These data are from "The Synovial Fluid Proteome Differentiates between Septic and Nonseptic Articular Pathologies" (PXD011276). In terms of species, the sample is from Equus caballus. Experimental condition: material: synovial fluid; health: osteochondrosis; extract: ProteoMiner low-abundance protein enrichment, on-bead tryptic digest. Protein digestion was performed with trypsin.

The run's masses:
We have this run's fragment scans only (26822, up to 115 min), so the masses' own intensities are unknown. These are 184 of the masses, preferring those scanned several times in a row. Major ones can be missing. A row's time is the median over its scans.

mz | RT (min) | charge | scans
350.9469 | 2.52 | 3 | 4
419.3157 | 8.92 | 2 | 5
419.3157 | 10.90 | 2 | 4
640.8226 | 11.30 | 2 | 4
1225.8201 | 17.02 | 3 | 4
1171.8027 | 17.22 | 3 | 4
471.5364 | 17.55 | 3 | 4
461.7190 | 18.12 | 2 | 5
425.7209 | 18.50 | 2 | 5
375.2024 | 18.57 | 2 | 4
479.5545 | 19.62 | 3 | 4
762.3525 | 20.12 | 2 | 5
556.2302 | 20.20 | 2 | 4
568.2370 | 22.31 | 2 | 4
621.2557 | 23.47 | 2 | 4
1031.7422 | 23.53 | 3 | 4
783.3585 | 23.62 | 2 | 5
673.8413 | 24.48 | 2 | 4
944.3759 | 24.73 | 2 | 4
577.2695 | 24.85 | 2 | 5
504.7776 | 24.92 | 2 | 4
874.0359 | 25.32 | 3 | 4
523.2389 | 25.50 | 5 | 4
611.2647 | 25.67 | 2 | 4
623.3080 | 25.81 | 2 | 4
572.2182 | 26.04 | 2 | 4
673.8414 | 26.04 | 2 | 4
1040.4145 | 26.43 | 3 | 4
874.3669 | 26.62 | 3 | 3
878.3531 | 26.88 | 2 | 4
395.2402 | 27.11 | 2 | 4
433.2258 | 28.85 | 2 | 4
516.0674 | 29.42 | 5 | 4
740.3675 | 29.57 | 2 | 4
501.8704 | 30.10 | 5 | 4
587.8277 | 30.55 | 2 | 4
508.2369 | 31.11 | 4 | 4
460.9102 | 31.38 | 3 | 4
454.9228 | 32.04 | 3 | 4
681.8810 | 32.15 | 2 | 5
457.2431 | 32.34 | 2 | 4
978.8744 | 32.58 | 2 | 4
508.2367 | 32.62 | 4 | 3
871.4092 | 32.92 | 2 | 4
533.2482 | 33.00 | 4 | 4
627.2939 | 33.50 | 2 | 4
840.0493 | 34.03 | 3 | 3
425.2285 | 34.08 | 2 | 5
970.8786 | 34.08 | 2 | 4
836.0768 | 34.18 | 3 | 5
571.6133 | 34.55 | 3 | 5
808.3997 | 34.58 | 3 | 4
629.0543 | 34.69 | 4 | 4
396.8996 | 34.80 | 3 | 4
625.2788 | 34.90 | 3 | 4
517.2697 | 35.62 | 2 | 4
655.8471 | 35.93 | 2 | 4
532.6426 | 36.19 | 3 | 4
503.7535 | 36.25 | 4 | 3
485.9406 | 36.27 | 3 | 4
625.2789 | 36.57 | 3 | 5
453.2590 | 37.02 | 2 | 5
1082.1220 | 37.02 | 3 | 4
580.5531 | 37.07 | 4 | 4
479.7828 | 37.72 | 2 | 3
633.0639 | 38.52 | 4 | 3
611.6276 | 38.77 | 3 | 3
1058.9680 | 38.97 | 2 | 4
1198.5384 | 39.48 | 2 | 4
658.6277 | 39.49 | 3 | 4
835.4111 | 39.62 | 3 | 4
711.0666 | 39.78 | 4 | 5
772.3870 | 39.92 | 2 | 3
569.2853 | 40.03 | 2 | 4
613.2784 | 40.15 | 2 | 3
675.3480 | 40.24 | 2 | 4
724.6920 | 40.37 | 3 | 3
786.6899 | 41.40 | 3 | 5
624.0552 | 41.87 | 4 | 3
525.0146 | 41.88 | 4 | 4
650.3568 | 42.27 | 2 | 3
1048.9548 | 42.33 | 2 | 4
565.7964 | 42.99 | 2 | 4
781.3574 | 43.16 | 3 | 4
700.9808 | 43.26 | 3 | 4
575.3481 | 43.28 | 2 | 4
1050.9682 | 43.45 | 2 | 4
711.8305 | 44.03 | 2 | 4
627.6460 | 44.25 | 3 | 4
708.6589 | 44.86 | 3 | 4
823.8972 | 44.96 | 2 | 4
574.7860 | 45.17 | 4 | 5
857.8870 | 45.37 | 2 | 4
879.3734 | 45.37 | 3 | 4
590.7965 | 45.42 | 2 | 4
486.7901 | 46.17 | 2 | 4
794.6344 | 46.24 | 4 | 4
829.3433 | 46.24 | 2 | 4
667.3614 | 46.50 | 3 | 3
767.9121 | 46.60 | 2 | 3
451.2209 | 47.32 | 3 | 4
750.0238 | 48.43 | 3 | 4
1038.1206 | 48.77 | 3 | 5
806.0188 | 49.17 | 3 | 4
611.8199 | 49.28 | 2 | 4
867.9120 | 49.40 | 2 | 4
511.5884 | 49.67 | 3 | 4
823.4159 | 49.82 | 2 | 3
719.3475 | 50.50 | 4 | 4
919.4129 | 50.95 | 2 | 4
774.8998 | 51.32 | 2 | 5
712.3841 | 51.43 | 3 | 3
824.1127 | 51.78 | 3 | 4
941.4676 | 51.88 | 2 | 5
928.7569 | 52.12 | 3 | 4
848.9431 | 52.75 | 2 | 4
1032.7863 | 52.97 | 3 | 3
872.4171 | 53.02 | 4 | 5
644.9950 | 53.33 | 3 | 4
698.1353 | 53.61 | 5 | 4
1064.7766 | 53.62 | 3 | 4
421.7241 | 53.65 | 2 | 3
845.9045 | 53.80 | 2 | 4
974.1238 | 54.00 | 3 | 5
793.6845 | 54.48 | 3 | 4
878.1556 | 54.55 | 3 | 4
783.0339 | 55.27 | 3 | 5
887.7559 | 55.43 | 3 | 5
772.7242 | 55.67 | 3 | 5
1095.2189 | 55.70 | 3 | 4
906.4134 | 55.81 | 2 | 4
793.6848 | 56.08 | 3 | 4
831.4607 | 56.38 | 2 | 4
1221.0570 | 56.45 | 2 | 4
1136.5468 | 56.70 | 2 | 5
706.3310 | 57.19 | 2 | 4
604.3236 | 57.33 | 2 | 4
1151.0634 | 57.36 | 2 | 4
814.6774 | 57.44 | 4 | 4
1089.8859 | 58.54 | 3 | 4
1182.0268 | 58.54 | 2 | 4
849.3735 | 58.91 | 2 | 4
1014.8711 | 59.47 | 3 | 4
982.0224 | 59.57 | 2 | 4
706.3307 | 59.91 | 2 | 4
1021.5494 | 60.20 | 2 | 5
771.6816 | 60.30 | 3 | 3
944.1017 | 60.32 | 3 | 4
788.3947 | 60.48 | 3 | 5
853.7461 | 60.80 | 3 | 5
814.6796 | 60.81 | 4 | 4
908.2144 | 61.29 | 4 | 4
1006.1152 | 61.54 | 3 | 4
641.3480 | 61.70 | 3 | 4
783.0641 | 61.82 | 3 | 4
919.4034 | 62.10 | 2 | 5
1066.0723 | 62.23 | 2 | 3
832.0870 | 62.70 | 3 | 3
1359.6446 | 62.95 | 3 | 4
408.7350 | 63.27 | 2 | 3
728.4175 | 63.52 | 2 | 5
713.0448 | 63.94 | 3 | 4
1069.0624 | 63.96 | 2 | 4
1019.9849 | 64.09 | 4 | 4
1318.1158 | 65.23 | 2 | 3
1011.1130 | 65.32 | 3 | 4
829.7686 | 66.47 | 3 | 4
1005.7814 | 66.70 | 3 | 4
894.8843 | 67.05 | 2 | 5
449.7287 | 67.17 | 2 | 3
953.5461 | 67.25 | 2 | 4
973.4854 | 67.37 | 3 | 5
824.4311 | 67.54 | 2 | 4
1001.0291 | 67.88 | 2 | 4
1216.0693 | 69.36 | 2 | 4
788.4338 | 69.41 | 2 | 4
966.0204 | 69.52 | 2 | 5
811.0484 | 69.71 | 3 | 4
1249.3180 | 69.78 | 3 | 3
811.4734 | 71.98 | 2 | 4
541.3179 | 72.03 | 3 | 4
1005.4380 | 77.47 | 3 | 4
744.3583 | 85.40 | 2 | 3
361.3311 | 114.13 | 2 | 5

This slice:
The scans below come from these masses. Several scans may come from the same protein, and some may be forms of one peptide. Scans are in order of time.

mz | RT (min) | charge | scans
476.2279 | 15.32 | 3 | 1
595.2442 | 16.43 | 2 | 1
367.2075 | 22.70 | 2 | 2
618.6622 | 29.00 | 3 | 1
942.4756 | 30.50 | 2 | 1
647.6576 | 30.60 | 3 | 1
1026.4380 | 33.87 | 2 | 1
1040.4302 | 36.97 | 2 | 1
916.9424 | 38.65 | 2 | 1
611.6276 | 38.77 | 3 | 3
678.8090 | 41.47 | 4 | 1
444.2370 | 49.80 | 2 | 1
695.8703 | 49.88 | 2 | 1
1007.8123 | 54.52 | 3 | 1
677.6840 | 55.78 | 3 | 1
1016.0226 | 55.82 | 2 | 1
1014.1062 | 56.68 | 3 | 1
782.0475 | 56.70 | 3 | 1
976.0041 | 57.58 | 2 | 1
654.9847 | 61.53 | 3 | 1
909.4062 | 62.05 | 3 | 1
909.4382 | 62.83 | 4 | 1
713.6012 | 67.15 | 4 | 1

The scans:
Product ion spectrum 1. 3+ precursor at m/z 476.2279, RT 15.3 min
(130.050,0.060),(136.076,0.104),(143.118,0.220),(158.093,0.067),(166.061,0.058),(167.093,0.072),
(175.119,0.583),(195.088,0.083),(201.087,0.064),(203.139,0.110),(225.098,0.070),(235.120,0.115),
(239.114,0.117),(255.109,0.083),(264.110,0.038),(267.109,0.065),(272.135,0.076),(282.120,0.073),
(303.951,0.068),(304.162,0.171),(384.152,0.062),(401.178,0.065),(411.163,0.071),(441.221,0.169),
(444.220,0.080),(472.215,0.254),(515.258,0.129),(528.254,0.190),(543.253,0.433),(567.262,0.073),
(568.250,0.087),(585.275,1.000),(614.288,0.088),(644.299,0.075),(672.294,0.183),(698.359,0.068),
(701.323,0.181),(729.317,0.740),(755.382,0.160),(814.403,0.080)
Proposed peptide: DREAAEGLGSHER, probability 99%
Source protein: Calpain-2 catalytic subunit (CAPN2, F6PGW8)
Annotated peaks: 158.093 -> y1-17; 175.119 -> y1; 201.087 -> internal EA; 225.098 -> internal SH; 239.114 -> internal HE-28; 255.109 -> b2-17; 264.110 -> internal GSH-18; 267.109 -> internal HE; 272.135 -> b2; 282.120 -> internal GSH; 304.162 -> y2; 384.152 -> b3-17; 401.178 -> b3; 411.163 -> internal GSHE; 441.221 -> y3; 444.220 -> a4; 472.215 -> b4; 515.258 -> a5; 528.254 -> y4; 543.253 -> b5; 567.262 -> y5-18; 568.250 -> y5-17; 585.275 -> y5; 644.299 -> a6; 672.294 -> b6; 698.359 -> y6; 701.323 -> a7; 729.317 -> b7; 755.382 -> y7

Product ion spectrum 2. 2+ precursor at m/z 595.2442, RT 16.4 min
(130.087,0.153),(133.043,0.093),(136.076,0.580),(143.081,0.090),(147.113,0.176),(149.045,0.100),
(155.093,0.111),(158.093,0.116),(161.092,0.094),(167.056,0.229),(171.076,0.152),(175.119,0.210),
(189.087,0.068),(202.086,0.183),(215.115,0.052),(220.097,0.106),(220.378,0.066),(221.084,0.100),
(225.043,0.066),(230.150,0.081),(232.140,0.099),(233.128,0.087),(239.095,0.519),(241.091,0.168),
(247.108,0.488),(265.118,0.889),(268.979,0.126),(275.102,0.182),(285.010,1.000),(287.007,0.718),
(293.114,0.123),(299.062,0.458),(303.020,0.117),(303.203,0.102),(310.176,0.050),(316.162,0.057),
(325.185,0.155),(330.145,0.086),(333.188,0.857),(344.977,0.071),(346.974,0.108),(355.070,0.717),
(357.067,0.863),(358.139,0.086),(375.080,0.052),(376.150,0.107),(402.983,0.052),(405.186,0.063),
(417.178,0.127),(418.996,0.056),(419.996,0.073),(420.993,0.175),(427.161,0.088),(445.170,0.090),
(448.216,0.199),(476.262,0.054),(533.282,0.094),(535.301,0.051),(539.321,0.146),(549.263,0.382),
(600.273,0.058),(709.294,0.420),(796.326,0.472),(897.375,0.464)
Proposed peptide: EYTSC[Carbamidomethyl]TDTGR, probability 99%
Source protein: 72 kDa type IV collagenase (MMP2, A0A3Q2H348)
Annotated peaks: 133.043 -> C(cam) immonium; 136.076 -> Y immonium; 158.093 -> y1-17; 175.119 -> y1; 215.115 -> y2-17; 232.140 -> y2; 265.118 -> a2; 275.102 -> b2-18; 293.114 -> b2; 316.162 -> y3-17; 333.188 -> y3; 376.150 -> b3-18; 448.216 -> y4; 549.263 -> y5; 709.294 -> y6; 796.326 -> y7; 897.375 -> y8

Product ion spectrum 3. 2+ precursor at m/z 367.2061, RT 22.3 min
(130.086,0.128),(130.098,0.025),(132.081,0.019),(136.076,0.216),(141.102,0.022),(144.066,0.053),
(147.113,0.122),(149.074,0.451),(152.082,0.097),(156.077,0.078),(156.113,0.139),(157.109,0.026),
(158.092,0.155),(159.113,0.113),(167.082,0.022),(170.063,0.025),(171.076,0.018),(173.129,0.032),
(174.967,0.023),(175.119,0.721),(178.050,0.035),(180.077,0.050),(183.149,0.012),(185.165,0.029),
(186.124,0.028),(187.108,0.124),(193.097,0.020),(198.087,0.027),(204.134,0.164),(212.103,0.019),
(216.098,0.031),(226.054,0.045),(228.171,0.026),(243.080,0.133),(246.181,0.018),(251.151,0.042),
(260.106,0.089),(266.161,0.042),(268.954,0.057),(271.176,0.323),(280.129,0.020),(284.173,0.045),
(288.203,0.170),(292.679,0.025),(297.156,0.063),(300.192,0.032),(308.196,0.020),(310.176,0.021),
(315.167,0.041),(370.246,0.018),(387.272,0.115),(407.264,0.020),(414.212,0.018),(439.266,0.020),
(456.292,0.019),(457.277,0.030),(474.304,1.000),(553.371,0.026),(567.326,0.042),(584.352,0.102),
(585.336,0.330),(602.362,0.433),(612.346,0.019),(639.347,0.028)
Proposed peptide: MAGVISR, probability 65% / MAGVSIR, probability 15%
Source protein: Double-strand break repair protein (MRE11, A0A9L0RYG0), if the peptide is right
Annotated peaks, assuming the first: 157.109 -> y1-18; 158.092 -> y1-17; 175.119 -> y1; 260.106 -> b3; 292.679 -> y6-18^2; 300.192 -> internal VIS; 456.292 -> y4-18; 457.277 -> y4-17; 474.304 -> y4; 584.352 -> y6-18; 585.336 -> y6-17; 602.362 -> y6

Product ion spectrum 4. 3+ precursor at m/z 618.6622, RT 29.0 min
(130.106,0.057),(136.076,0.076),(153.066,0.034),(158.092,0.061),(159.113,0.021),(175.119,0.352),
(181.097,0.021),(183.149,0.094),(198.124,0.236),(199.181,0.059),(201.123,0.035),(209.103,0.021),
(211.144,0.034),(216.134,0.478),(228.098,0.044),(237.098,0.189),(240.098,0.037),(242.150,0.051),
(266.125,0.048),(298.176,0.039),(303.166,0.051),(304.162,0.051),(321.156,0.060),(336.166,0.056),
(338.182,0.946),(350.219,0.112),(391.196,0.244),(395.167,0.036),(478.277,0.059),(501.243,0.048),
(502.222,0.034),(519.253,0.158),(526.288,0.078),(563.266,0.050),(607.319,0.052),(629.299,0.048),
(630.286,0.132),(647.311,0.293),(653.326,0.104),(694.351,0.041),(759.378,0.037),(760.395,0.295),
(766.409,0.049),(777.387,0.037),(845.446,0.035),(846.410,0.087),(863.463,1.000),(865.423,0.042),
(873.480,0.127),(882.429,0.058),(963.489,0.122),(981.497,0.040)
Proposed peptide: IVHQESTSVLLQQSER, probability 99%
Source protein: Desmoglein 2 (DSG2, A0A3Q2ICB7)
Annotated peaks: 158.092 -> y1-17; 175.119 -> y1; 304.162 -> y2; 350.219 -> b3; 391.196 -> y3; 395.167 -> internal HQE; 478.277 -> b4; 501.243 -> y4-18; 502.222 -> y4-17; 519.253 -> y4; 607.319 -> b5; 629.299 -> y5-18; 630.286 -> y5-17; 647.311 -> y5; 694.351 -> b6; 760.395 -> y6; 777.387 -> b7-18; 873.480 -> y7; 882.429 -> b8; 963.489 -> b9-18; 981.497 -> b9

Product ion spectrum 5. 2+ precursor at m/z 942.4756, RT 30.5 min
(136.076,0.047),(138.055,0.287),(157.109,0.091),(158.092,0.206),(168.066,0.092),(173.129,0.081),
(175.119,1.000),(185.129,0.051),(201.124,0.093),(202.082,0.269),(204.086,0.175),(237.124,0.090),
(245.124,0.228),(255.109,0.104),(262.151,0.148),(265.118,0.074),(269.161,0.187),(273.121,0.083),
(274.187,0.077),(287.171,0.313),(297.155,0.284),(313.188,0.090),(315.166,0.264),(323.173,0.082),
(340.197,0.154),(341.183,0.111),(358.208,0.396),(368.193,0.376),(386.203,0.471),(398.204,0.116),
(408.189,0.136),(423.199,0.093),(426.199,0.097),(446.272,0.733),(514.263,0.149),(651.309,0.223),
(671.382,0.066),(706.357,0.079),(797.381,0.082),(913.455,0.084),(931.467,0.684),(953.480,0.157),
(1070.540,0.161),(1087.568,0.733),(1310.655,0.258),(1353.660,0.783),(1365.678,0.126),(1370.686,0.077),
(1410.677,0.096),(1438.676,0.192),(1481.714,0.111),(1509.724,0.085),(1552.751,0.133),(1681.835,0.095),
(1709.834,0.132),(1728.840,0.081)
Proposed peptide: GGSLAQPADRPQMEALSR, probability 99%
Source protein: C-type lectin domain family 11 member A (CLEC11A, A0A9L0TE40)
Annotated peaks: 157.109 -> y1-18; 158.092 -> y1-17; 173.129 -> internal SL-28; 175.119 -> y1; 185.129 -> internal LA; 201.124 -> internal SL; 202.082 -> b3; 245.124 -> y2-17; 262.151 -> y2; 287.171 -> a4; 297.155 -> b4-18; 313.188 -> internal LAQ; 315.166 -> b4; 358.208 -> y3-17; 368.193 -> b5-18; 386.203 -> b5; 446.272 -> y4; 514.263 -> b6; 706.357 -> y6; 797.381 -> b9; 913.455 -> y8-18; 931.467 -> y8; 953.480 -> b10; 1070.540 -> y9-17; 1087.568 -> y9; 1353.660 -> y12-17; 1370.686 -> y12; 1410.677 -> a14; 1438.676 -> b14; 1481.714 -> y13-17; 1509.724 -> b15; 1552.751 -> y14-17; 1681.835 -> a17; 1709.834 -> b17

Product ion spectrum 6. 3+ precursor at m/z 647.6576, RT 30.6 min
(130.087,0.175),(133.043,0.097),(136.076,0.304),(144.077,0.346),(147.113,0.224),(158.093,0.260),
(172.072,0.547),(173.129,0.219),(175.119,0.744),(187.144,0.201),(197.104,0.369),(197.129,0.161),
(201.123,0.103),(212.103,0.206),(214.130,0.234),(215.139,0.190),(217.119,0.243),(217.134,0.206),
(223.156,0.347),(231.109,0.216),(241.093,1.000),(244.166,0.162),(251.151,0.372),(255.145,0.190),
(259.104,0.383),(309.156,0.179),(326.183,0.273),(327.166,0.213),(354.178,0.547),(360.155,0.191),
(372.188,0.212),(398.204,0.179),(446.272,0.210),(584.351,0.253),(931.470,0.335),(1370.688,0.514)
Proposed peptide: [Carbamidomethyl]-GGSLAQPADRPQMEALSR, probability 40%
Source protein: C-type lectin domain family 11 member A (CLEC11A, A0A9L0TE40), if the peptide is right
Annotated peaks: 144.077 -> a2; 158.093 -> y1-17; 172.072 -> b2; 173.129 -> internal SL-28; 175.119 -> y1; 201.123 -> internal SL; 231.109 -> a3; 241.093 -> b3-18; 259.104 -> b3; 354.178 -> b4-18; 372.188 -> b4; 446.272 -> y4; 931.470 -> y8; 1370.688 -> y12

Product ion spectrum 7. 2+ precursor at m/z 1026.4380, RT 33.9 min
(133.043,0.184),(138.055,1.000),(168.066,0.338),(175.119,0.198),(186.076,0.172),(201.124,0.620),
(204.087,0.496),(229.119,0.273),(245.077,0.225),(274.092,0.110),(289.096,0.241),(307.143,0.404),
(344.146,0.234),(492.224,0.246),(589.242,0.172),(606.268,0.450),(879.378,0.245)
Proposed peptide: DIDEC[Carbamidomethyl]QQGNLC[Carbamidomethyl]INGQC[Carbamidomethyl]K, probability 90%
Source protein: Latent-transforming growth factor beta-binding protein 1 (LTBP1, F6W6E8)
Annotated peaks: 133.043 -> C(cam) immonium; 201.124 -> a2; 229.119 -> b2; 245.077 -> internal DE; 289.096 -> internal C[Carbamidomethyl]Q; 307.143 -> y2; 344.146 -> b3; 492.224 -> y4; 589.242 -> y5-17; 606.268 -> y5; 879.378 -> y7

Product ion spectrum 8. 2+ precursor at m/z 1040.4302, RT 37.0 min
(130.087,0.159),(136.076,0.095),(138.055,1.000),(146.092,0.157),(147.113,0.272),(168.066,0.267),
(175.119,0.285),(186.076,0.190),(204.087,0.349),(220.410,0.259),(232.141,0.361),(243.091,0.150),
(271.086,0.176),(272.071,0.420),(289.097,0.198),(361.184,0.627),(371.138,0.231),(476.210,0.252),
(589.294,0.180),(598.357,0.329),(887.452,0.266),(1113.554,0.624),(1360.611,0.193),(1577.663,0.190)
Proposed peptide: QC[Carbamidomethyl]VDGC[Carbamidomethyl]SC[Carbamidomethyl]PEGQLLDEGR, probability 99%
Source protein: von Willebrand factor (VWF, A0A9L0R734)
Annotated peaks: 175.119 -> y1; 232.141 -> y2; 271.086 -> b2-18; 272.071 -> b2-17; 289.097 -> b2; 361.184 -> y3; 371.138 -> b3-17; 476.210 -> y4; 589.294 -> y5; 887.452 -> y8; 1113.554 -> y10; 1360.611 -> y12; 1577.663 -> y14

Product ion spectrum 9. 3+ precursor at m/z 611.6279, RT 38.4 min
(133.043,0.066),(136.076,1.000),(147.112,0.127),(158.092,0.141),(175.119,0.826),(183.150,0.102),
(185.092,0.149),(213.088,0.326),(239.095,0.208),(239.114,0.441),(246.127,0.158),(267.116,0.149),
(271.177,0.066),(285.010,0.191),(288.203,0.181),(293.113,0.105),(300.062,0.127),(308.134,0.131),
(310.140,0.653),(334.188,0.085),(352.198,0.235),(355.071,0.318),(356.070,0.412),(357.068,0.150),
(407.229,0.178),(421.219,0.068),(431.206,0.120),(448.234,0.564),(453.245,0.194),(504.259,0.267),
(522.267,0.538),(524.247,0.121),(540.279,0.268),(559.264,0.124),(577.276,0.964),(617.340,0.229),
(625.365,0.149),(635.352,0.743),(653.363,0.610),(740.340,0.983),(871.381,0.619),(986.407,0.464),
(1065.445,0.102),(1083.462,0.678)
Proposed peptide: LTHTSLPPDMYEC[Carbamidomethyl]LR, probability 99%
Source protein: Lumican (LUM, A0A9L0T021)
Annotated peaks: 133.043 -> C(cam) immonium; 136.076 -> Y immonium; 158.092 -> y1-17; 175.119 -> y1; 185.092 -> internal PD-28; 213.088 -> internal PD; 239.114 -> internal TH; 271.177 -> y2-17; 288.203 -> y2; 293.113 -> internal YE; 310.140 -> internal PPD; 334.188 -> b3-18; 352.198 -> b3; 431.206 -> y3-17; 448.234 -> y3; 453.245 -> b4; 522.267 -> b5-18; 540.279 -> b5; 559.264 -> y4-18; 577.276 -> y4; 625.365 -> a6; 635.352 -> b6-18; 653.363 -> b6; 740.340 -> y5; 871.381 -> y6; 986.407 -> y7; 1065.445 -> y8-18; 1083.462 -> y8

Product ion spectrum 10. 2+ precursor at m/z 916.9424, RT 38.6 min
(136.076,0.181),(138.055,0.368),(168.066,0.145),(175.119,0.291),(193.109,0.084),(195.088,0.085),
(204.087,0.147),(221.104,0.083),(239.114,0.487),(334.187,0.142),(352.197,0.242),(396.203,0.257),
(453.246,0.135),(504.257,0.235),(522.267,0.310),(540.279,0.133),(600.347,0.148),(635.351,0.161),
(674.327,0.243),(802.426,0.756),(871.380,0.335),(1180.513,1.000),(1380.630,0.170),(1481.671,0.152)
The same neutral mass as scan 9, at another charge and at about the same time. Recurring here: scan 9's b3, b4, b5, y1 and y6.
Proposed peptide: LTHTSLPPDMYEC[Carbamidomethyl]LR, probability 90%
Source protein: Lumican (LUM, A0A9L0T021)
Annotated peaks: 136.076 -> Y immonium; 175.119 -> y1; 221.104 -> internal TH-18; 239.114 -> internal TH; 334.187 -> b3-18; 352.197 -> b3; 453.246 -> b4; 522.267 -> b5-18; 540.279 -> b5; 635.351 -> b6-18; 871.380 -> y6; 1180.513 -> y9; 1380.630 -> y11; 1481.671 -> y12

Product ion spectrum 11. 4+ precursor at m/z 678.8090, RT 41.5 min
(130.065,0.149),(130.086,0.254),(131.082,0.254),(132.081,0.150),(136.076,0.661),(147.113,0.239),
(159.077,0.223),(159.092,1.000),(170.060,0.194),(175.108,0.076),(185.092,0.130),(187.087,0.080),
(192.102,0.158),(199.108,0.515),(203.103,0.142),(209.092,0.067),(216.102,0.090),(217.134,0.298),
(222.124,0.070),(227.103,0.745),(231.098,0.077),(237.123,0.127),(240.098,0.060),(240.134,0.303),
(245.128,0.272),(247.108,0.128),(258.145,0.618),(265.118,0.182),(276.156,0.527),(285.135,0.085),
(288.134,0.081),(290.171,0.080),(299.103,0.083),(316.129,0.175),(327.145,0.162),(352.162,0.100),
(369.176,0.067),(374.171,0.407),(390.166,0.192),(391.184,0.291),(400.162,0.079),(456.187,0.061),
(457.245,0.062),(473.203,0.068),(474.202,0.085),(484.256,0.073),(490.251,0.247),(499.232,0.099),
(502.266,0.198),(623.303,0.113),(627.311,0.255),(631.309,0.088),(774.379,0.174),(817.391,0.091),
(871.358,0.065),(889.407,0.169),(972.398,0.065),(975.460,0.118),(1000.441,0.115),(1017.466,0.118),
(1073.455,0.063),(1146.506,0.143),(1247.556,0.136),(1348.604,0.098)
Proposed peptide: GTWEKPFEPEYTTEQDFHVDEK, probability 99%
Source protein: Alpha-1-antiproteinase 2 (P38029)
Annotated peaks: 130.086 -> y1-17; 131.082 -> a2; 136.076 -> Y immonium; 147.113 -> y1; 159.077 -> b2; 159.092 -> W immonium; 175.108 -> internal TT-28; 185.092 -> internal TT-18; 199.108 -> internal EP-28; 203.103 -> internal TT; 209.092 -> internal EP-18; 217.134 -> internal PF-28; 227.103 -> internal EP; 231.098 -> internal TE; 237.123 -> internal YT-28; 245.128 -> internal PF; 247.108 -> internal YT-18; 258.145 -> y2-18; 265.118 -> internal YT; 276.156 -> y2; 285.135 -> internal FH; 288.134 -> internal TW; 316.129 -> internal WE; 327.145 -> b3-18; 352.162 -> internal HVD; 374.171 -> internal PFE; 390.166 -> internal PEY; 391.184 -> y3; 400.162 -> internal DFH; 456.187 -> b4-18; 474.202 -> b4; 490.251 -> y4; 499.232 -> internal DFHV; 502.266 -> internal EKPF; 627.311 -> y5; 774.379 -> y6; 889.407 -> y7; 975.460 -> b8; 1000.441 -> y8-17; 1017.466 -> y8; 1146.506 -> y9; 1247.556 -> y10; 1348.604 -> y11

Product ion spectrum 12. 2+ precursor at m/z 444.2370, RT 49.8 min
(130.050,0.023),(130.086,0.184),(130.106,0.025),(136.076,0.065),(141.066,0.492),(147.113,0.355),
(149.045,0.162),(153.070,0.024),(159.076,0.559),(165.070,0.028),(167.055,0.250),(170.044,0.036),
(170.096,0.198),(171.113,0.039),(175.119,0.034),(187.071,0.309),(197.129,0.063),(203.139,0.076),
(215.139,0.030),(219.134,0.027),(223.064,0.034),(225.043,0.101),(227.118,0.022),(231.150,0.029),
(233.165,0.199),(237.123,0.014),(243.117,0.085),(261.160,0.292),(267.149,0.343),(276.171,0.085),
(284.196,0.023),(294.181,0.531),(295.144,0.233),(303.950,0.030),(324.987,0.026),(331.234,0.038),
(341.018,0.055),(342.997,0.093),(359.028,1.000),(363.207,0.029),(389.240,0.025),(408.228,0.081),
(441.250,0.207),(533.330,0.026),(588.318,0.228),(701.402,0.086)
Proposed peptide: GEIFFFK, probability 99%
Source protein: 72 kDa type IV collagenase (MMP2, A0A3Q2H348)
Annotated peaks: 130.086 -> y1-17; 147.113 -> y1; 159.076 -> a2; 187.071 -> b2; 276.171 -> y2-18; 294.181 -> y2; 408.228 -> internal IFF; 441.250 -> y3; 588.318 -> y4; 701.402 -> y5

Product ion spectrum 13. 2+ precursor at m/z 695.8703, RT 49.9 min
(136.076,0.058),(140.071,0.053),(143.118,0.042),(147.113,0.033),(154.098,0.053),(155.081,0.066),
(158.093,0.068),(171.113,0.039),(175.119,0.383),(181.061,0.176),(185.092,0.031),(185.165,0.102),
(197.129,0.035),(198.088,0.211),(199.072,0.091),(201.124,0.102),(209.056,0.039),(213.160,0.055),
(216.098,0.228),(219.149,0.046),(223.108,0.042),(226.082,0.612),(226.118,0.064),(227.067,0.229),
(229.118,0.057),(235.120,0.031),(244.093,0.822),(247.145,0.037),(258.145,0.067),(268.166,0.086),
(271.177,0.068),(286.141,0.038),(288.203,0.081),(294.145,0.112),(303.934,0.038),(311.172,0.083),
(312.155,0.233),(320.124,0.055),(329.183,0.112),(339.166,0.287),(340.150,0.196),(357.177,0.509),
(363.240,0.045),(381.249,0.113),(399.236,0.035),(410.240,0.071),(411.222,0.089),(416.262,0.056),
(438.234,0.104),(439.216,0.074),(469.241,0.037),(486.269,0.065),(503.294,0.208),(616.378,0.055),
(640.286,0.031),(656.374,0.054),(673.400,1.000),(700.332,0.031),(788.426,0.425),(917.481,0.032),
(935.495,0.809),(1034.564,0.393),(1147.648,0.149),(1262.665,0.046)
Proposed peptide: QDIVFDGISQIR, probability 99%
Source protein: 72 kDa type IV collagenase (MMP2, A0A3Q2H348)
Annotated peaks: 143.118 -> internal GI-28; 158.093 -> y1-17; 171.113 -> internal GI; 175.119 -> y1; 185.165 -> internal IV-28; 201.124 -> internal IS; 213.160 -> internal IV; 216.098 -> a2; 219.149 -> internal VF-28; 226.082 -> b2-18; 227.067 -> b2-17; 229.118 -> internal DI; 244.093 -> b2; 247.145 -> internal VF; 258.145 -> internal GIS; 271.177 -> y2-17; 286.141 -> internal DGI; 288.203 -> y2; 320.124 -> internal FDG; 329.183 -> a3; 339.166 -> b3-18; 340.150 -> b3-17; 357.177 -> b3; 399.236 -> y3-17; 416.262 -> y3; 438.234 -> b4-18; 439.216 -> b4-17; 486.269 -> y4-17; 503.294 -> y4; 616.378 -> y5; 656.374 -> y6-17; 673.400 -> y6; 700.332 -> b6-18; 788.426 -> y7; 917.481 -> y8-18; 935.495 -> y8; 1034.564 -> y9; 1147.648 -> y10; 1262.665 -> y11

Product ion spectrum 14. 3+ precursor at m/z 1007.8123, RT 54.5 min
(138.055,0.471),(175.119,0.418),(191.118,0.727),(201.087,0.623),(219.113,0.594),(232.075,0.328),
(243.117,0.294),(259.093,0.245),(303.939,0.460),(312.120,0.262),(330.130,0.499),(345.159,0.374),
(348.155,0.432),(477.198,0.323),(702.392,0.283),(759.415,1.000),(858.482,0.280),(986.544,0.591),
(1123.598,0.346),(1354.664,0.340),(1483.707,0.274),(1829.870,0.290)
Proposed peptide: FAEEAC[Carbamidomethyl]ALLTSPTFEAC[Carbamidomethyl]HGAVGPGPYLR, probability 90%
Source protein: von Willebrand factor (VWF, A0A9L0R734)
Annotated peaks: 175.119 -> y1; 191.118 -> a2; 201.087 -> internal AE; 219.113 -> b2; 232.075 -> internal AC[Carbamidomethyl]; 259.093 -> internal EE; 312.120 -> internal AEE-18; 330.130 -> internal AEE; 345.159 -> internal C[Carbamidomethyl]AL; 348.155 -> b3; 477.198 -> b4; 702.392 -> y6; 759.415 -> y7; 858.482 -> y8; 986.544 -> y10; 1123.598 -> y11; 1354.664 -> y13; 1483.707 -> y14

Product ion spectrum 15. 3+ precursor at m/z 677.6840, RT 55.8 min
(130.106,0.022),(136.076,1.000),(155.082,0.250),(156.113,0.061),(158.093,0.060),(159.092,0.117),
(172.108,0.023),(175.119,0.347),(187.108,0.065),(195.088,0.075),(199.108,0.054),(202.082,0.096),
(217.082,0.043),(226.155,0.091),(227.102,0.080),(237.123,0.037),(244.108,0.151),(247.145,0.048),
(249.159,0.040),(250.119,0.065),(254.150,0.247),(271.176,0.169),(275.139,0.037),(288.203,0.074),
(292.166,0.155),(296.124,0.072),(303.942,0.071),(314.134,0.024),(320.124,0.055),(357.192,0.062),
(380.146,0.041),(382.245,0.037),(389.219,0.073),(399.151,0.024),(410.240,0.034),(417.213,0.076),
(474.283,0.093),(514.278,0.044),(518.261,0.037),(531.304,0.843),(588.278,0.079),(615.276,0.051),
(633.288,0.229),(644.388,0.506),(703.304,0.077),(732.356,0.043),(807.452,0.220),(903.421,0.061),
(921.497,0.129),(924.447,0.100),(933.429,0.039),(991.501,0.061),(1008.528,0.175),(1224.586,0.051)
Proposed peptide: YKPGVYTDVSNYLGWIR, probability 99%
Source protein: Coagulation factor XII (F12, F7DGR1)
Annotated peaks: 136.076 -> Y immonium; 155.082 -> internal PG; 158.093 -> y1-17; 159.092 -> W immonium; 175.119 -> y1; 187.108 -> internal VS; 202.082 -> internal SN; 217.082 -> internal TD; 226.155 -> internal KP; 244.108 -> internal GW; 254.150 -> internal PGV; 271.176 -> y2-17; 275.139 -> b2-17; 288.203 -> y2; 292.166 -> b2; 357.192 -> internal LGW; 380.146 -> internal YTD; 382.245 -> internal KPGV; 389.219 -> b3; 417.213 -> internal PGVY; 474.283 -> y3; 514.278 -> y4-17; 518.261 -> internal PGVYT; 531.304 -> y4; 633.288 -> internal PGVYTD; 644.388 -> y5; 807.452 -> y6; 921.497 -> y7; 924.447 -> b8; 991.501 -> y8-17; 1008.528 -> y8; 1224.586 -> b11

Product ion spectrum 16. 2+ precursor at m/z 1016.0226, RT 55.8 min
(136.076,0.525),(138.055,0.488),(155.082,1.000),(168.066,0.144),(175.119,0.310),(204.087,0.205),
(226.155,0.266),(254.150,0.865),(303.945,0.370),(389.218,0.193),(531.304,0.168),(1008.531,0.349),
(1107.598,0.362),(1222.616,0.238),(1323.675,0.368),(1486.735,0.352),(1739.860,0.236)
The same neutral mass as scan 15, in a different charge state and at about the same time. Recurring here: that scan's b3, y1, y4 and y8.
Proposed peptide: YKPGVYTDVSNYLGWIR, probability 99%
Source protein: Coagulation factor XII (F12, F7DGR1)
Annotated peaks: 136.076 -> Y immonium; 155.082 -> internal PG; 175.119 -> y1; 226.155 -> internal KP; 254.150 -> internal PGV; 389.218 -> b3; 531.304 -> y4; 1008.531 -> y8; 1107.598 -> y9; 1222.616 -> y10; 1323.675 -> y11; 1486.735 -> y12; 1739.860 -> y15

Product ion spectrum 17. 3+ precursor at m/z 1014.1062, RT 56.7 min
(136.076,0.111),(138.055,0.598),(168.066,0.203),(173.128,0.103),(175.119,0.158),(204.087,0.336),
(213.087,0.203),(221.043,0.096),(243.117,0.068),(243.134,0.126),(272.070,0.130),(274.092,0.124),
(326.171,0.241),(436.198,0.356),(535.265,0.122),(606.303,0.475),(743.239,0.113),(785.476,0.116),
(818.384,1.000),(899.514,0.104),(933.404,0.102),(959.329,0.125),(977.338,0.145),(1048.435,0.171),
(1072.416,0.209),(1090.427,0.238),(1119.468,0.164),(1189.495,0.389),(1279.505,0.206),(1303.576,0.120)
Proposed peptide: DC[Carbamidomethyl]QDHSFSIVIETVQC[Carbamidomethyl]ADDPDAVC[Carbamidomethyl]TR as its M+2 isotope, probability 99%
Source protein: von Willebrand factor (VWF, A0A9L0R734)
Annotated peaks: 175.119 -> y1; 213.087 -> internal DP; 243.134 -> internal IE; 436.198 -> y3; 535.265 -> y4; 606.303 -> y5; 743.239 -> b6; 818.384 -> y7; 933.404 -> y8; 959.329 -> b8-18; 977.338 -> b8; 1048.435 -> y9; 1072.416 -> b9-18; 1090.427 -> b9; 1119.468 -> y10; 1189.495 -> b10; 1279.505 -> y11

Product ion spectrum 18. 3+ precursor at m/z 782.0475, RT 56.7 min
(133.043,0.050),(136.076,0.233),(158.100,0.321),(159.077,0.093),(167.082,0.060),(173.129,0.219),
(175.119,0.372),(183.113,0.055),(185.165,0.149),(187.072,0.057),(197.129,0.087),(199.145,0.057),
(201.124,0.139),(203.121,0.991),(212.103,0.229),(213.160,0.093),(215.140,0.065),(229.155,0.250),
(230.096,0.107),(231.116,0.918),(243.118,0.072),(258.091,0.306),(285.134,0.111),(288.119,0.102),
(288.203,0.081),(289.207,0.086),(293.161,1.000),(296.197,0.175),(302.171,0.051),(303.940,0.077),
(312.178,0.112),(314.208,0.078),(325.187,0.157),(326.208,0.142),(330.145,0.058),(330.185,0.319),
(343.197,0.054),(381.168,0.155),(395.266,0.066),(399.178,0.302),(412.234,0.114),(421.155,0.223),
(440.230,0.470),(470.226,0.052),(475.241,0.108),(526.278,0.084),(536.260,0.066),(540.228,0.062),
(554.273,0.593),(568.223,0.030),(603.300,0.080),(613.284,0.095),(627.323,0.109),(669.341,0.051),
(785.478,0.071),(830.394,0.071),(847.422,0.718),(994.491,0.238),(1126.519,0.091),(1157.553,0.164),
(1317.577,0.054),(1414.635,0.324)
Proposed peptide: MVVLTVTGEPC[Carbamidomethyl]YFPFQYHR, probability 99%
Source protein: Coagulation factor XII (F12, F7DGR1)
Annotated peaks: 133.043 -> C(cam) immonium; 136.076 -> Y immonium; 175.119 -> y1; 203.121 -> a2; 231.116 -> b2; 288.119 -> internal TGE; 296.197 -> internal VLT-18; 302.171 -> internal TVT; 312.178 -> y2; 314.208 -> internal VLT; 330.185 -> b3; 421.155 -> internal PC[Carbamidomethyl]Y; 475.241 -> y3; 568.223 -> internal PC[Carbamidomethyl]YF; 603.300 -> y4; 830.394 -> y6-17; 847.422 -> y6; 994.491 -> y7; 1157.553 -> y8; 1317.577 -> y9; 1414.635 -> y10

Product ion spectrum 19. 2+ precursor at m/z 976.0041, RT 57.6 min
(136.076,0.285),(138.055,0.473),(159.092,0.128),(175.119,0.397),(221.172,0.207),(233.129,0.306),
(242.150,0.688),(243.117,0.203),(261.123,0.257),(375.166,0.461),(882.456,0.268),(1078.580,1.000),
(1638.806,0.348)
Proposed peptide: GALAPYNWPVWLGVHDR, probability 90%
Source protein: C-type lectin domain family 11 member A (CLEC11A, A0A9L0TE40)
Annotated peaks: 136.076 -> Y immonium; 159.092 -> W immonium; 175.119 -> y1; 233.129 -> internal PY-28; 242.150 -> b3; 261.123 -> internal PY; 375.166 -> internal PYN; 882.456 -> y7; 1078.580 -> y9; 1638.806 -> y13

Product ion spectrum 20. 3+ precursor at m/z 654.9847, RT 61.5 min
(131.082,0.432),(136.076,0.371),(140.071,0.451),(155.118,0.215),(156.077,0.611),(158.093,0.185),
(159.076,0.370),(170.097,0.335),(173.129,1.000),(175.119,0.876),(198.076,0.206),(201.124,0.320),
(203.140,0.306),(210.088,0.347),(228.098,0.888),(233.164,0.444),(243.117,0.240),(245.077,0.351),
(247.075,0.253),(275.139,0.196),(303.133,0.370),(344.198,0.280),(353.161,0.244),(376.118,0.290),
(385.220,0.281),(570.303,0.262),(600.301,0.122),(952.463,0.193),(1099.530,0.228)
Proposed peptide: unassigned

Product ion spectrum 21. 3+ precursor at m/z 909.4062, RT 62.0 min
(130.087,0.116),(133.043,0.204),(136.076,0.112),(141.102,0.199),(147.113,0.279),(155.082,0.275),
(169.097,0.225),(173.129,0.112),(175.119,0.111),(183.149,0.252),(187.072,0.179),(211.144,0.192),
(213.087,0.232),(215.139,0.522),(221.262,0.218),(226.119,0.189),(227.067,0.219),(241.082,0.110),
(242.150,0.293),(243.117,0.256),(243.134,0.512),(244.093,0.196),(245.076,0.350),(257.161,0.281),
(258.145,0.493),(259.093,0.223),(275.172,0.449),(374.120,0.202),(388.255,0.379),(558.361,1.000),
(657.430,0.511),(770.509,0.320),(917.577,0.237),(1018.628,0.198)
Proposed peptide: LEEEDEDQDDGESGC[Carbamidomethyl]TFLVGLIQK, probability 90%
Source protein: Calpain-2 catalytic subunit (CAPN2, F6PGW8)
Annotated peaks: 130.087 -> y1-17; 133.043 -> C(cam) immonium; 147.113 -> y1; 187.072 -> internal GE; 215.139 -> a2; 227.067 -> internal ED-18; 241.082 -> internal EE-18; 242.150 -> internal IQ; 243.134 -> b2; 244.093 -> internal DQ; 245.076 -> internal ED; 257.161 -> y2-18; 258.145 -> y2-17; 259.093 -> internal EE; 275.172 -> y2; 374.120 -> internal EED; 388.255 -> y3; 558.361 -> y5; 657.430 -> y6; 770.509 -> y7; 917.577 -> y8; 1018.628 -> y9

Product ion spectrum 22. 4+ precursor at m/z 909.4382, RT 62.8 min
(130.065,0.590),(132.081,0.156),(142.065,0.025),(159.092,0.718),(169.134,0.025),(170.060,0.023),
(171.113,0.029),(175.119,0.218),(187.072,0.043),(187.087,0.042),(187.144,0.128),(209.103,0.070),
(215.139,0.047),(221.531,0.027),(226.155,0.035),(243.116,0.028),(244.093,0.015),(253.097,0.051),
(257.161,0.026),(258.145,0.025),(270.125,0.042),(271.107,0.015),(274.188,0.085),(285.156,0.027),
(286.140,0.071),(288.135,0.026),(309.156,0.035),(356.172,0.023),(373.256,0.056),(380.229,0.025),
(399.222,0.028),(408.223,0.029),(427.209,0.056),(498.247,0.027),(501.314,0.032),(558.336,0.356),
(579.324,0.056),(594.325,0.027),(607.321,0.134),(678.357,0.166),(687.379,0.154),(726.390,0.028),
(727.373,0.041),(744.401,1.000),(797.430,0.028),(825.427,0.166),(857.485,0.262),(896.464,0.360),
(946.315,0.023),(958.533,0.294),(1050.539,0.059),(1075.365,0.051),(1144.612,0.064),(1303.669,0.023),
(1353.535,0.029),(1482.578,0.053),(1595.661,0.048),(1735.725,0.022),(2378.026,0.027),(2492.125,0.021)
Proposed peptide: DGLLAHAFAPGPGVGGDSHFDDDELWTLGEGQVVR, probability 99%
Source protein: 72 kDa type IV collagenase (MMP2, A0A3Q2H348)
Annotated peaks: 159.092 -> W immonium; 171.113 -> internal GL; 175.119 -> y1; 187.072 -> internal GE; 187.144 -> internal TL-28; 209.103 -> internal AH; 215.139 -> internal TL; 244.093 -> internal GEG; 257.161 -> y2-17; 258.145 -> a3; 270.125 -> internal WT-18; 274.188 -> y2; 285.156 -> internal GQV; 286.140 -> b3; 288.135 -> internal WT; 309.156 -> internal PGPG; 356.172 -> internal HAF; 373.256 -> y3; 399.222 -> b4; 408.223 -> internal PGPGV; 427.209 -> internal AHAF; 501.314 -> y4; 558.336 -> y5; 579.324 -> a6; 607.321 -> b6; 678.357 -> b7; 687.379 -> y6; 726.390 -> y7-18; 727.373 -> y7-17; 744.401 -> y7; 797.430 -> a8; 825.427 -> b8; 857.485 -> y8; 896.464 -> b9; 958.533 -> y9; 1050.539 -> b11; 1144.612 -> y10; 1303.669 -> b14; 2378.026 -> b24

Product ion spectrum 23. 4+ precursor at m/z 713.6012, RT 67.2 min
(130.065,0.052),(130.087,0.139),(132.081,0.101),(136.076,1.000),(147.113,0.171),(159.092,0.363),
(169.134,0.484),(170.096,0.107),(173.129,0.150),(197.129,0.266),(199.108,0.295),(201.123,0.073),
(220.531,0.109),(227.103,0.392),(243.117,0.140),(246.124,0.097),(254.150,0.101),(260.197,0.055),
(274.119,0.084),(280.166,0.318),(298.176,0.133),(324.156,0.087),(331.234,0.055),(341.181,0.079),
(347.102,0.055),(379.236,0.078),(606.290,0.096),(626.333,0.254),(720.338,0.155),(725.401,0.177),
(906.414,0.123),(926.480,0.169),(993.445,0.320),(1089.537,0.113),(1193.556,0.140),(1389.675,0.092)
Proposed peptide: VPVGC[Carbamidomethyl]LVSNYFPEPVTVSWNC[Carbamidomethyl]DALK, probability 99%
Source protein: Immunoglobulin heavy constant mu (IGHM, H9GZQ9)
Annotated peaks: 130.087 -> y1-17; 136.076 -> Y immonium; 147.113 -> y1; 159.092 -> W immonium; 169.134 -> a2; 173.129 -> internal VT-28; 197.129 -> b2; 199.108 -> internal PE-28; 201.123 -> internal VT; 227.103 -> internal PE; 246.124 -> internal SW-28; 254.150 -> internal PVG; 260.197 -> y2; 274.119 -> internal SW; 280.166 -> internal PVT-18; 298.176 -> internal PVT; 324.156 -> internal PEP; 331.234 -> y3; 347.102 -> internal C[Carbamidomethyl]DA; 606.290 -> y5; 626.333 -> b6; 720.338 -> y6; 725.401 -> b7; 906.414 -> y7; 926.480 -> b9; 993.445 -> y8; 1089.537 -> b10; 1193.556 -> y10; 1389.675 -> y12

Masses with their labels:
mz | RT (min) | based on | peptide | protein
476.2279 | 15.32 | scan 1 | DREAAEGLGSHER | CAPN2
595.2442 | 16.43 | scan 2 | EYTSC[Carbamidomethyl]TDTGR | MMP2
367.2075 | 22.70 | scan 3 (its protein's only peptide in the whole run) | MAGVISR (uncertain) | MRE11, if the peptide is right (rests on one peptide)
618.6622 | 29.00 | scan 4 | IVHQESTSVLLQQSER | DSG2
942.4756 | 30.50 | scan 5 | GGSLAQPADRPQMEALSR | CLEC11A
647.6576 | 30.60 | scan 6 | [Carbamidomethyl]-GGSLAQPADRPQMEALSR (only a guess) | CLEC11A, if the peptide is right
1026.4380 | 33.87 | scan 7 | DIDEC[Carbamidomethyl]QQGNLC[Carbamidomethyl]INGQC[Carbamidomethyl]K | LTBP1
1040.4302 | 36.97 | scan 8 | QC[Carbamidomethyl]VDGC[Carbamidomethyl]SC[Carbamidomethyl]PEGQLLDEGR | VWF
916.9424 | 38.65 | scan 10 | LTHTSLPPDMYEC[Carbamidomethyl]LR | LUM
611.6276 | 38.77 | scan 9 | LTHTSLPPDMYEC[Carbamidomethyl]LR | LUM
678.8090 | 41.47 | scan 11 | GTWEKPFEPEYTTEQDFHVDEK | Alpha-1-antiproteinase 2 (P38029)
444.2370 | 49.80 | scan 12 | GEIFFFK | MMP2
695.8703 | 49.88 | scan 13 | QDIVFDGISQIR | MMP2
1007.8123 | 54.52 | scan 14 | FAEEAC[Carbamidomethyl]ALLTSPTFEAC[Carbamidomethyl]HGAVGPGPYLR | VWF
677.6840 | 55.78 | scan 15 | YKPGVYTDVSNYLGWIR | F12
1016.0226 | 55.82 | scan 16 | YKPGVYTDVSNYLGWIR | F12
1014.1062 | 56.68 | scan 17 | DC[Carbamidomethyl]QDHSFSIVIETVQC[Carbamidomethyl]ADDPDAVC[Carbamidomethyl]TR as its M+2 isotope | VWF
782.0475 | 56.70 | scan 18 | MVVLTVTGEPC[Carbamidomethyl]YFPFQYHR | F12
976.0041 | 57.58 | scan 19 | GALAPYNWPVWLGVHDR | CLEC11A
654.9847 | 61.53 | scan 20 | not assigned | -
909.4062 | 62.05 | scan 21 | LEEEDEDQDDGESGC[Carbamidomethyl]TFLVGLIQK | CAPN2
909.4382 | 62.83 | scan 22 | DGLLAHAFAPGPGVGGDSHFDDDELWTLGEGQVVR | MMP2
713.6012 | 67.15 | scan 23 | VPVGC[Carbamidomethyl]LVSNYFPEPVTVSWNC[Carbamidomethyl]DALK | IGHM

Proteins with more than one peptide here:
- Scans 1 and 21: 2 peptides of Calpain-2 catalytic subunit (CAPN2, F6PGW8). These scans cover residues 11-23 and 391-414 of its 722 residues.
- Scans 2, 12, 13 and 22: 4 peptides of 72 kDa type IV collagenase (MMP2, A0A3Q2H348). These scans cover residues 189-223, 244-253 and 470-488 of its 659 residues.
- Scans 5 and 19: 2 peptides of C-type lectin domain family 11 member A (CLEC11A, A0A9L0TE40). These scans cover residues 240-257 and 261-277 of its 355 residues. Scan 6 may belong here too.
- Scans 8, 14 and 17: 3 peptides of von Willebrand factor (VWF, A0A9L0R734). These scans cover residues 439-456, 532-557 and 694-721 of its 2928 residues.
- Scans 15, 16 and 18: 2 peptides of Coagulation factor XII (F12, F7DGR1). These scans cover residues 37-55 and 594-610 of its 615 residues.